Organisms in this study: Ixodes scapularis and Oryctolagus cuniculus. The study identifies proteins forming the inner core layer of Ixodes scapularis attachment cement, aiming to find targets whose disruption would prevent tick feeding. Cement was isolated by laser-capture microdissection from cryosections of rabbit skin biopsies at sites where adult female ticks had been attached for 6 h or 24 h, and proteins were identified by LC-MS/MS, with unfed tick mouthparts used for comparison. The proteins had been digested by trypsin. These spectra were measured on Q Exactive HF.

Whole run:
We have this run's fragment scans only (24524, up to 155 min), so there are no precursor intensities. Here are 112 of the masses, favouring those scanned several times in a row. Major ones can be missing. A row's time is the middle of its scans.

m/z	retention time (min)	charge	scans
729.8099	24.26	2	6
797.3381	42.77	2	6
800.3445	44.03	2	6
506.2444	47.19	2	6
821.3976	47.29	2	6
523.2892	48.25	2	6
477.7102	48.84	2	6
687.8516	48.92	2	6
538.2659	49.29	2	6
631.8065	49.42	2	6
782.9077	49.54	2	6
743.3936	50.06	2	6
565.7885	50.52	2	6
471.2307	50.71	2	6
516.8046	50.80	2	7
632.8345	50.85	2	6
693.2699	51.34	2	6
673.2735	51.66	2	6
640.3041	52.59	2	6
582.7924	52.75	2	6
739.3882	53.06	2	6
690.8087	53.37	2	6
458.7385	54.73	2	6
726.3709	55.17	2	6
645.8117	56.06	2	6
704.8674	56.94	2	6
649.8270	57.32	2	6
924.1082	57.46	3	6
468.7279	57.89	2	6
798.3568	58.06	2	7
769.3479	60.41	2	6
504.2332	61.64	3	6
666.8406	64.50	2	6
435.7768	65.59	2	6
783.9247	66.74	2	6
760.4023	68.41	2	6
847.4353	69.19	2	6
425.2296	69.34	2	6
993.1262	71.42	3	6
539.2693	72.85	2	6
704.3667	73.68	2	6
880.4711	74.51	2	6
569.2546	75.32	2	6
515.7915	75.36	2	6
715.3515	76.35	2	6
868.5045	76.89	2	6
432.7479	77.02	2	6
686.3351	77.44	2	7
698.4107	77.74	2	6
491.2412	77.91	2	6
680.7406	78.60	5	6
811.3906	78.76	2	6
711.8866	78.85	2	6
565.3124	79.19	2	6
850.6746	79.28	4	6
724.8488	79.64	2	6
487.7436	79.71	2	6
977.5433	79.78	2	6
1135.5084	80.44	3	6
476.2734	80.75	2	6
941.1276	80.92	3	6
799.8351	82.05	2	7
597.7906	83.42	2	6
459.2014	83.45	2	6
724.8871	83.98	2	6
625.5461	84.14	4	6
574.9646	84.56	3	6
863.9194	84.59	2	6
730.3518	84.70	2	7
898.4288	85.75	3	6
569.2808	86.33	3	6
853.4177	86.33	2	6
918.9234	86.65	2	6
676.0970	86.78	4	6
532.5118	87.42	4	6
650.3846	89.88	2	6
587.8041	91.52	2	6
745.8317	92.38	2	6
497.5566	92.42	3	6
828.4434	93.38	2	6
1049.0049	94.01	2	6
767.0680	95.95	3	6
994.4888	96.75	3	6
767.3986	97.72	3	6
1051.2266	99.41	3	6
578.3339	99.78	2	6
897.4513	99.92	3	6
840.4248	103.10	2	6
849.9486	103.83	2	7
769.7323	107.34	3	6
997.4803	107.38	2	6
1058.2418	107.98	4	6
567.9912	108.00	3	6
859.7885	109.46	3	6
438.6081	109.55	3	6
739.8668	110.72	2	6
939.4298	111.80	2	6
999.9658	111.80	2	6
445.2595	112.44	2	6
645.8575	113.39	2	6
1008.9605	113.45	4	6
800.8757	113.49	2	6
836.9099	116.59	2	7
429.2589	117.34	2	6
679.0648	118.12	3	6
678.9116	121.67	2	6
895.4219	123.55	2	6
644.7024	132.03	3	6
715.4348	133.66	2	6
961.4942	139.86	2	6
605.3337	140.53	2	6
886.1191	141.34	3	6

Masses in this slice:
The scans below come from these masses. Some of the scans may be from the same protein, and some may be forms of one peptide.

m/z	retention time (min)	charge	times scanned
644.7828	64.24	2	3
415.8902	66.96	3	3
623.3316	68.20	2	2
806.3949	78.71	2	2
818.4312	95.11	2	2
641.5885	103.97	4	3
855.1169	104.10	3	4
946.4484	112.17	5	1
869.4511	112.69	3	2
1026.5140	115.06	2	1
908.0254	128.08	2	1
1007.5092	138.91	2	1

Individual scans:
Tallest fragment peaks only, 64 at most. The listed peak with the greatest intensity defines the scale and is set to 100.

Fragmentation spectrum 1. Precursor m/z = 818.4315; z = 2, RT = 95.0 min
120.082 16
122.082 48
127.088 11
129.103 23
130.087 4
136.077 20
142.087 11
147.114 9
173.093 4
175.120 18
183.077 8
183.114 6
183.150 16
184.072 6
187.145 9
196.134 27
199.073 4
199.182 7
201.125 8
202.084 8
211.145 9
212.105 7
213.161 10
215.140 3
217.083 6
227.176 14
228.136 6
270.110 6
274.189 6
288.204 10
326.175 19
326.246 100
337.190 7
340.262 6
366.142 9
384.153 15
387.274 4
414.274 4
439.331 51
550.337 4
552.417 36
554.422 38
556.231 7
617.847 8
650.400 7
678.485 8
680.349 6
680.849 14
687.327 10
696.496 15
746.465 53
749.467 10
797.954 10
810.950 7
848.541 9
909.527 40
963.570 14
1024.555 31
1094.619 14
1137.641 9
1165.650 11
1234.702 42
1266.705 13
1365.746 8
Interpreted peaks:
- 175.12: y1 +R
- 274.19: y2 +V
- 387.27: y3 +I
- 550.34: y4 +Y
- 746.47: y6 +PV
- 909.53: y7 +Y
- 1024.56: y8 +D
- 1137.64: y9 +L
- 1234.70: y10 +P
- 617.85: y10(2+)
- 183.08: b2-18
- 384.15: b5-18
- 173.09: a2
- 184.07: int(GGS-18)
- 202.08: int(GGS)
- 326.18: int(PLD)
- 136.08: immonium Y
Match: EAGGSPLDYPVYIVR
Est. probability: 99%

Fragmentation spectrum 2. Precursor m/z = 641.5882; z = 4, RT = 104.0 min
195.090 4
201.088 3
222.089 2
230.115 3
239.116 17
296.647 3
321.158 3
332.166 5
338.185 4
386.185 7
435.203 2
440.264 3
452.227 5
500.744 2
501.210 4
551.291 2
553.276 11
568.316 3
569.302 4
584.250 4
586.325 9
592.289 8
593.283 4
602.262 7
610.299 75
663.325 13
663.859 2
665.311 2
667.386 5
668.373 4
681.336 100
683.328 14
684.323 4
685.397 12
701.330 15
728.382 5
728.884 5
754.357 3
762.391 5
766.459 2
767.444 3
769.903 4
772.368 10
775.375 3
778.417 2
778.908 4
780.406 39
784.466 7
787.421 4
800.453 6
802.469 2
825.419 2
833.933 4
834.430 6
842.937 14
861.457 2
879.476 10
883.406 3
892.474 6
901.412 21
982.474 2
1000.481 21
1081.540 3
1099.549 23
Interpreted peaks:
- 338.19: y2 +YR
- 452.23: y3 +N
- 553.28: y4 +T
- 610.30: y5 +G
- 681.34: y6 +A
- 780.41: y7 +V
- 879.48: y8 +V
- 239.12: b2 +TH
- 386.19: b3 +F
- 501.21: b4 +D
- 602.26: b5 +T
- 701.33: b6 +V
- 772.37: b7 +A
- 901.41: b8 +E
- 1000.48: b9 +V
- 500.74: b9(2+)
- 1099.55: b10 +V
- 663.86: b12(2+) +KV
- 728.38: b13(2+) +E
- 778.91: b14(2+) +T
- 842.94: b15(2+) +Q
- 892.47: b16(2+) +V
- 321.16: y2-17
- 435.20: y3-17
- 592.29: y5-18
- 296.65: y5-18(2+)
- 663.33: y6-18
- 332.17: y6-18(2+)
- 762.39: y7-18
- 861.46: y8-18
- 584.25: b5-18
- 754.36: b7-18
- 883.41: b8-18
- 982.47: b9-18
- 1081.54: b10-18
- 769.90: b14-18(2+)
- 833.93: b15-18(2+)
- 834.43: b15-17(2+)
- 201.09: int(AE)
- 230.12: int(TQ)
- 728.88: b13(2+) isotope
Match: THFDTVAEVVKVETQVVAGTNYR
Est. probability: 99%

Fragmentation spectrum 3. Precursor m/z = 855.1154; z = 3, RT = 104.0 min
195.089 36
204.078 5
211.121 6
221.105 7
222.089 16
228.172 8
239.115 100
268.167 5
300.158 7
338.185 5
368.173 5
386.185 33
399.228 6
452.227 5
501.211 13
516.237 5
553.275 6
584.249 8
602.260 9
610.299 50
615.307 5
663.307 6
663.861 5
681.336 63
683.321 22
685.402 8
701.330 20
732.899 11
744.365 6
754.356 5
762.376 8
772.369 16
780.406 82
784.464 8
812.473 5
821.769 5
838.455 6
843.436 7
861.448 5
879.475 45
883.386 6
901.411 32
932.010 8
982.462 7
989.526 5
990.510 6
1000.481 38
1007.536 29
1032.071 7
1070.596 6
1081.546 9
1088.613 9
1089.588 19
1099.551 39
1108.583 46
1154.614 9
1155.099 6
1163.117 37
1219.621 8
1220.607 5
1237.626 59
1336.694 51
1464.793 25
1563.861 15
The same neutral mass as scan 2, at another charge and at about the same time. Recurring here: scan 2's b12(2+), y2, y3, y4, y5, y6, y7 and y8.
Interpreted peaks:
- 338.19: y2 +YR
- 452.23: y3 +N
- 553.28: y4 +T
- 610.30: y5 +G
- 681.34: y6 +A
- 780.41: y7 +V
- 879.48: y8 +V
- 1007.54: y9 +Q
- 1108.58: y10 +T
- 1237.63: y11 +E
- 1336.69: y12 +V
- 1464.79: y13 +K
- 732.90: y13(2+)
- 1563.86: y14 +V
- 932.01: y17(2+) +AEV
- 1032.07: y19(2+) +TV
- 1089.59: y20(2+) +D
- 1163.12: y21(2+) +F
- 239.12: b2 +TH
- 386.19: b3 +F
- 501.21: b4 +D
- 602.26: b5 +T
- 701.33: b6 +V
- 772.37: b7 +A
- 901.41: b8 +E
- 1000.48: b9 +V
- 1099.55: b10 +V
- 663.86: b12(2+) +KV
- 989.53: y9-18
- 990.51: y9-17
- 1219.62: y11-18
- 1220.61: y11-17
- 221.11: b2-18
- 368.17: b3-18
- 584.25: b5-18
- 683.32: b6-18
- 754.36: b7-18
- 982.46: b9-18
- 1081.55: b10-18
- 211.12: a2
- 228.17: int(VK)
- 300.16: int(VAE)
- 399.23: int(VAEV)
Match: THFDTVAEVVKVETQVVAGTNYR
Est. probability: 99%

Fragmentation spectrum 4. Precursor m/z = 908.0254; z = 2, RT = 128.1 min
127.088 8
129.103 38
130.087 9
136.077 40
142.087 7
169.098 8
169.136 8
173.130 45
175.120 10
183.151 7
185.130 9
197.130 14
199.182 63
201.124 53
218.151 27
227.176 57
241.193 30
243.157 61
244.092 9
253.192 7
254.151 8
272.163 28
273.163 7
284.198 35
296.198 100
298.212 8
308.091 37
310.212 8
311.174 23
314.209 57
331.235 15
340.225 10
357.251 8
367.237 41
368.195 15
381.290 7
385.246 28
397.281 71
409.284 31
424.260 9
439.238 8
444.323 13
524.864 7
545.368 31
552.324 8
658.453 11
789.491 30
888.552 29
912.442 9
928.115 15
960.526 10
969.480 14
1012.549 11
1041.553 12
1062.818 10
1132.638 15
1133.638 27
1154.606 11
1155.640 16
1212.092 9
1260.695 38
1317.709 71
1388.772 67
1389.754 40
Interpreted peaks:
- 218.15: y2 +AK
- 331.24: y3 +I
- 444.32: y4 +I
- 545.37: y5 +T
- 658.45: y6 +L
- 789.49: y7 +M
- 888.55: y8 +V
- 1132.64: y10 +DE
- 1260.70: y12 +GA
- 1317.71: y13 +G
- 227.18: b2 +LL
- 314.21: b3 +S
- 129.10: y1-18
- 130.09: y1-17
- 201.12: y2-17
- 296.20: b3-18
- 409.28: b4-18
- 199.18: a2
- 185.13: int(IA)
- 244.09: int(GAD)
- 254.15: int(SIA-18)
- 272.16: int(SIA)
- 298.21: int(IIA)
- 385.25: int(LSIA)
Match: LLSIAGGADEVMLTIIAK
Est. probability: 99%

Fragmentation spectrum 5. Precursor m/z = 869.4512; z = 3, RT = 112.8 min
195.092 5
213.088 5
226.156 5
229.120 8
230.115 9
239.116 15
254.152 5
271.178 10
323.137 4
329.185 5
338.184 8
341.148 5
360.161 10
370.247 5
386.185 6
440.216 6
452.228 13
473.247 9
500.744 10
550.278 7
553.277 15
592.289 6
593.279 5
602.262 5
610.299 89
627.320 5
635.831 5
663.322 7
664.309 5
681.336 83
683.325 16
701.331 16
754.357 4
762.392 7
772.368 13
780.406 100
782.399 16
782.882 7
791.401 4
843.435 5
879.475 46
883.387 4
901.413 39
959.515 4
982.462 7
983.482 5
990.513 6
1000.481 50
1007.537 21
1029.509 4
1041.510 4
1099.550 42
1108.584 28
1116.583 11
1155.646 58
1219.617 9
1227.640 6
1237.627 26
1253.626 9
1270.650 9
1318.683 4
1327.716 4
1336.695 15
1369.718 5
Interpreted peaks: none made
Match: not identified

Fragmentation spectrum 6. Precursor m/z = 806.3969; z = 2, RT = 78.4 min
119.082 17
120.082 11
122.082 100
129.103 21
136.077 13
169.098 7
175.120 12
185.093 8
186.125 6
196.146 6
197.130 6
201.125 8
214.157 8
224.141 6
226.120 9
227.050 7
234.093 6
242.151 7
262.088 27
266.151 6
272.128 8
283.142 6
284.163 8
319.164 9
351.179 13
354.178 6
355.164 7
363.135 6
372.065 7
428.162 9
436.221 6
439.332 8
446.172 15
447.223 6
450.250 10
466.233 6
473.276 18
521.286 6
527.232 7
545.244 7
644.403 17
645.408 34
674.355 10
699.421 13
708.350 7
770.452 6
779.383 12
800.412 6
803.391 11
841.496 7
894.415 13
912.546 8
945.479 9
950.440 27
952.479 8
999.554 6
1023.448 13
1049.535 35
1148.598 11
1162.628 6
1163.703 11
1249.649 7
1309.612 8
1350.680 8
Interpreted peaks:
- 319.16: y3 +GDK
- 447.22: y4 +Q
- 674.36: y6 +NL
- 803.39: y7 +E
- 1049.54: y9 +VF
- 1148.60: y10 +V
- 1249.65: y11 +T
- 1350.68: y12 +T
- 262.09: b2 +TC[Carbamidomethyl]
- 363.14: b3 +T
- 129.10: y1-18
- 446.17: b4-18
- 545.24: b5-18
- 234.09: a2
- 120.08: immonium F
Match: TC[Carbamidomethyl]TTVVFENLQGDK
Est. probability: 99%

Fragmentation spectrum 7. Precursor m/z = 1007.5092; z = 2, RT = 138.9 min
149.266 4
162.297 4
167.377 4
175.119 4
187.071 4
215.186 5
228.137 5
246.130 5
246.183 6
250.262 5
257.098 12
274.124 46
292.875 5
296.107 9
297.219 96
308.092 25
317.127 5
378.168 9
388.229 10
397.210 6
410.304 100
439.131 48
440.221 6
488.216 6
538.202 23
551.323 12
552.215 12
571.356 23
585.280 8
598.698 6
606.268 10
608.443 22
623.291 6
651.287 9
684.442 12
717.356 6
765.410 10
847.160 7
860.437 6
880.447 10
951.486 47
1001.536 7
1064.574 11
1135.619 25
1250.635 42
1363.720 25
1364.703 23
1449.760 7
Interpreted peaks:
- 246.18: y2 +VK
- 551.32: y5 +SAF
- 880.45: y8 +DDV
- 951.49: y9 +A
- 1064.57: y10 +L
- 1250.64: y12 +DA
- 1363.72: y13 +L
- 274.12: b2 +IC[Carbamidomethyl]
- 552.22: b4 +YD
- 651.29: b5 +V
- 246.13: a2
- 623.29: a5
- 378.17: int(YDV)
- 439.13: int(C[Carbamidomethyl]YD)
- 538.20: int(C[Carbamidomethyl]YDV)
Match: IC[Carbamidomethyl]YDVLDALADDVSAFVK
Est. probability: 90%

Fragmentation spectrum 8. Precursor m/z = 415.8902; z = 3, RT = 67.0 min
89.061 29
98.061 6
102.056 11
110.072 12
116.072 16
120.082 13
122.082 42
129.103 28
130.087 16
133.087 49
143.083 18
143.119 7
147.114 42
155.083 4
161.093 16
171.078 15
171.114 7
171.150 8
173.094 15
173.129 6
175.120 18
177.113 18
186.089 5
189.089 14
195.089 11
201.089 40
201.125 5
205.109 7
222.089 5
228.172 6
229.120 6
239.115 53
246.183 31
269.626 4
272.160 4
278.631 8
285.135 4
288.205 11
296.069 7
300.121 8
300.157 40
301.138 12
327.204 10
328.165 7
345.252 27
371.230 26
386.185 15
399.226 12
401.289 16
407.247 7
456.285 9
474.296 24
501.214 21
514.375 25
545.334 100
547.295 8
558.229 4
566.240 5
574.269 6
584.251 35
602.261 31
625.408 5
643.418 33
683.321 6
Relative to scan 2, the neutral mass is about 1317.67 Da lighter. The peaks in common include that scan's b2, b3, b4 and b5.
Interpreted peaks:
- 147.11: y1 +K
- 246.18: y2 +V
- 345.25: y3 +V
- 173.13: y3(2+)
- 474.30: y4 +E
- 545.33: y5 +A
- 239.12: b2 +TH
- 386.19: b3 +F
- 501.21: b4 +D
- 602.26: b5 +T
- 129.10: y1-18
- 130.09: y1-17
- 228.17: y2-18
- 456.29: y4-18
- 584.25: b5-18
- 683.32: b6-18
- 574.27: a5
- 272.16: int(TVA)
- 300.16: int(VAE)
- 399.23: int(VAEV)
- 102.06: immonium E
- 110.07: immonium H
- 120.08: immonium F
Match: THFDTVAEVVK
Est. probability: 99%

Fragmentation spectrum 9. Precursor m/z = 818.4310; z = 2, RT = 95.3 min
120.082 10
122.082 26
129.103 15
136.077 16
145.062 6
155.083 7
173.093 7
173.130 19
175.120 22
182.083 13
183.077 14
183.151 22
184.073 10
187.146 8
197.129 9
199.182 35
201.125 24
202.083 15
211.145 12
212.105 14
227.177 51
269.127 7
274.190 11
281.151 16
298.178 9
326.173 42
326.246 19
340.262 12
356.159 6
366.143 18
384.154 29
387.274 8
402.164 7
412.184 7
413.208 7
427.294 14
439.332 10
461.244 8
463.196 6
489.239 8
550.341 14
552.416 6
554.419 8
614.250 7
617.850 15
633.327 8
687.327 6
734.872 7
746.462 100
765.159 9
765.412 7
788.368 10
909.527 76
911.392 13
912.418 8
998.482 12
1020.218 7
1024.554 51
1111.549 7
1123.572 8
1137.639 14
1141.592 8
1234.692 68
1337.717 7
Same precursor as scan 1 and at about the same time. The peaks in common include scan 1's y3, y4, y6, y7, y8, y9, y10 and y10(2+).
Interpreted peaks:
- 175.12: y1 +R
- 274.19: y2 +V
- 387.27: y3 +I
- 550.34: y4 +Y
- 746.46: y6 +PV
- 909.53: y7 +Y
- 1024.55: y8 +D
- 1137.64: y9 +L
- 1234.69: y10 +P
- 617.85: y10(2+)
- 402.16: b5
- 183.08: b2-18
- 384.15: b5-18
- 173.09: a2
- 145.06: int(GS)
- 183.15: int(PL-28)
- 184.07: int(GGS-18)
- 197.13: int(PV)
- 202.08: int(GGS)
- 211.15: int(PL)
- 298.18: int(SPL)
- 326.17: int(PLD)
- 413.21: int(SPLD)
- 489.24: int(PLDY)
- 136.08: immonium Y
Match: EAGGSPLDYPVYIVR
Est. probability: 99%

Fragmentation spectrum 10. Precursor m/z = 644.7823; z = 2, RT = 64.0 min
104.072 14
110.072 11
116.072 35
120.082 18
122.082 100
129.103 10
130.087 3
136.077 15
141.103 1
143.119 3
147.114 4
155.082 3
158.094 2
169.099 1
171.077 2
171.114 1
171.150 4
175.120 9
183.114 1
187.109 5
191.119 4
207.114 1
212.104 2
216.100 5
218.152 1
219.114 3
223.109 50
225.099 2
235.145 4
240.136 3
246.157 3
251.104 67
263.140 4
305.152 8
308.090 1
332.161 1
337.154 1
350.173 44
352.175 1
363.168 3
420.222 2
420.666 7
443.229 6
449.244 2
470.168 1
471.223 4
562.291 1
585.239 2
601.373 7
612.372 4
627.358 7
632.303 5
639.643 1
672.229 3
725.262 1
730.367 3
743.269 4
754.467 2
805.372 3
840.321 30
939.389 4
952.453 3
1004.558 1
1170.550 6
Interpreted peaks: none made
Match: unassigned

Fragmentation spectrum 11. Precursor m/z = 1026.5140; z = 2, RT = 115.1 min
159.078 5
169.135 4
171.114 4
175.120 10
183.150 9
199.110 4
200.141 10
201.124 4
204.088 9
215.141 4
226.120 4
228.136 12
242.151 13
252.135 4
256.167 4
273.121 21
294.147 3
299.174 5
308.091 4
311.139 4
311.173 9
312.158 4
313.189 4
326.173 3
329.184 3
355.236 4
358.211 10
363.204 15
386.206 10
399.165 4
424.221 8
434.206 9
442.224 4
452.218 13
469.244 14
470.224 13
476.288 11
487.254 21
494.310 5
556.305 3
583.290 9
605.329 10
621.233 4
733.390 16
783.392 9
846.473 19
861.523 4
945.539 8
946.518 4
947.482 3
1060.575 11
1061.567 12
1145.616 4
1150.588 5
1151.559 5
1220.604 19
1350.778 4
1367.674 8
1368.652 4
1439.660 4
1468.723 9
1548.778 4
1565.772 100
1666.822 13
Interpreted peaks:
- 175.12: y1 +R
- 363.20: y3 +ST
- 476.29: y4 +I
- 605.33: y5 +E
- 733.39: y6 +Q
- 846.47: y7 +I
- 945.54: y8 +V
- 1060.58: y9 +D
- 1220.60: y10 +C[Carbamidomethyl]
- 1367.67: y11 +F
- 1468.72: y12 +T
- 1565.77: y13 +P
- 783.39: y13(2+)
- 1666.82: y14 +T
- 947.48: y16(2+) +NL
- 159.08: b2 +SA
- 273.12: b3 +N
- 386.21: b4 +L
- 487.25: b5 +T
- 469.24: b5-18
- 470.22: b5-17
- 358.21: a4
- 171.11: int(TP-28)
- 199.11: int(TP)
- 200.14: int(NL-28)
- 201.12: int(IS)
- 215.14: int(LT)
- 228.14: int(NL)
- 242.15: int(IQ)
- 299.17: int(ANL)
- 311.17: int(NLT-18)
- 329.18: int(NLT)
Match: SANLTPTFC[Carbamidomethyl]DVIQEISTR
Est. probability: 99%

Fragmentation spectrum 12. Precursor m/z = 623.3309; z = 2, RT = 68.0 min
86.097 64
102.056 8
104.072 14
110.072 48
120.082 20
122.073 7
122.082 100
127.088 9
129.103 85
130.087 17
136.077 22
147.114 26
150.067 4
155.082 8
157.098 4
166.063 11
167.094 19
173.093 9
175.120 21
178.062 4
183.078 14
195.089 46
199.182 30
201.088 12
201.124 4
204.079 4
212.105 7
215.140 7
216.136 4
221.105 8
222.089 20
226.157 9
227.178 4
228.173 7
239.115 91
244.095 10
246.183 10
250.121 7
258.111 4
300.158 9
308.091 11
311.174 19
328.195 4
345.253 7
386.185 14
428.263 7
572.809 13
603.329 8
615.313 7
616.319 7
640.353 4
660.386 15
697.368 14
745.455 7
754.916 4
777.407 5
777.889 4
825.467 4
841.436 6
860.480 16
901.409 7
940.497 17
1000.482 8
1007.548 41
The same neutral mass as scan 8, at another charge. Recurring here: scan 8's b2, b3, y1, y2 and y3.
Interpreted peaks:
- 147.11: y1 +K
- 246.18: y2 +V
- 345.25: y3 +V
- 745.46: y7
- 860.48: y8 +D
- 1007.55: y9 +F
- 572.81: y10(2+) +H
- 239.12: b2 +TH
- 386.19: b3 +F
- 901.41: b8
- 1000.48: b9 +V
- 129.10: y1-18
- 130.09: y1-17
- 228.17: y2-18
- 221.11: b2-18
- 300.16: int(VAE)
- 102.06: immonium E
- 110.07: immonium H
- 120.08: immonium F
Match: THFDTVAEVVK
Est. probability: 99%

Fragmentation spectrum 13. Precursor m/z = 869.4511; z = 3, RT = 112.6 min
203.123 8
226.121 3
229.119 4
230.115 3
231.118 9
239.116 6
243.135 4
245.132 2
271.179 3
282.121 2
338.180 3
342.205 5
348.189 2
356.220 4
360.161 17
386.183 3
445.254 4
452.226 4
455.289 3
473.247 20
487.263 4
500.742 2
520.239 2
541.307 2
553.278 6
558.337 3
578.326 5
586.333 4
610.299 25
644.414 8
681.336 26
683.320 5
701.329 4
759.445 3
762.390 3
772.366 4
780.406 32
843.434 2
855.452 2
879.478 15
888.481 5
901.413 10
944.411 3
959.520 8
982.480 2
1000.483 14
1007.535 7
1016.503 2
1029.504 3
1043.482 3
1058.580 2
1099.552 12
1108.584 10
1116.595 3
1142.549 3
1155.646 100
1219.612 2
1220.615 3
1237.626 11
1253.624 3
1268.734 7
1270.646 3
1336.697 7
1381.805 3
Interpreted peaks: none made
Match: not identified

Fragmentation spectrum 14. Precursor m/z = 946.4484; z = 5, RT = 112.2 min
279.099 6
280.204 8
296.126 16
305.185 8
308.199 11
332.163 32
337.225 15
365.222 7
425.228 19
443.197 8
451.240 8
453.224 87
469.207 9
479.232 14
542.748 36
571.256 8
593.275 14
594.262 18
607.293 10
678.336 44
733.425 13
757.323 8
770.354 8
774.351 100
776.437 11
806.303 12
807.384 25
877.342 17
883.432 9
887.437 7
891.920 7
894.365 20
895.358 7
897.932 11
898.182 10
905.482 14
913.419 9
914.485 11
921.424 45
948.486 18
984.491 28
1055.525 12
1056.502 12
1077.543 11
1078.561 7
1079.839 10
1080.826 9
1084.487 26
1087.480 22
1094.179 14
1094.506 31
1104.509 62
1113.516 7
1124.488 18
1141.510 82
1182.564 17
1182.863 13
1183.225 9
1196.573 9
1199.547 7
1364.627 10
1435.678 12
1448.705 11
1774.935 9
Interpreted peaks: none made
Match: not identified

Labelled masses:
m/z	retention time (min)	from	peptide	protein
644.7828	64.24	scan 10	not assigned	-
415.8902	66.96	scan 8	THFDTVAEVVK	Salivary cystatin-L (Q8MVB6)
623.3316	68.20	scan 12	THFDTVAEVVK	Salivary cystatin-L (Q8MVB6)
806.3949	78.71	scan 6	TC[Carbamidomethyl]TTVVFENLQGDK	Salivary cystatin-L (Q8MVB6)
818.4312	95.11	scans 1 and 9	EAGGSPLDYPVYIVR	Acid methyltransferase, putative (B7P2U5)
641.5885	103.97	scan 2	THFDTVAEVVKVETQVVAGTNYR	Salivary cystatin-L (Q8MVB6)
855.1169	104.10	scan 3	THFDTVAEVVKVETQVVAGTNYR	Salivary cystatin-L (Q8MVB6)
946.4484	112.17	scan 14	not assigned	-
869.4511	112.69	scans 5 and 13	not assigned	-
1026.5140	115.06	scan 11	SANLTPTFC[Carbamidomethyl]DVIQEISTR	Acid methyltransferase, putative (B7P2U5)
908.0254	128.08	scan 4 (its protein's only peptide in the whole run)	LLSIAGGADEVMLTIIAK	Putative acyl-coa dehydrogenase 6 (A0A4D5S072) (rests on one peptide)
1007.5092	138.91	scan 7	IC[Carbamidomethyl]YDVLDALADDVSAFVK	Acid methyltransferase, putative (B7P2U5)

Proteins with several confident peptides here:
- Scans 1, 7, 9 and 11: 3 peptides of Acid methyltransferase, putative (IscW_ISCW000145, B7P2U5). These scans cover residues 42-59, 152-169 and 214-228 of its 234 residues.
- Scans 2, 3, 6, 8 and 12: 3 peptides of Salivary cystatin-L (Q8MVB6). These scans cover residues 57-79 and 110-123 of its 133 residues.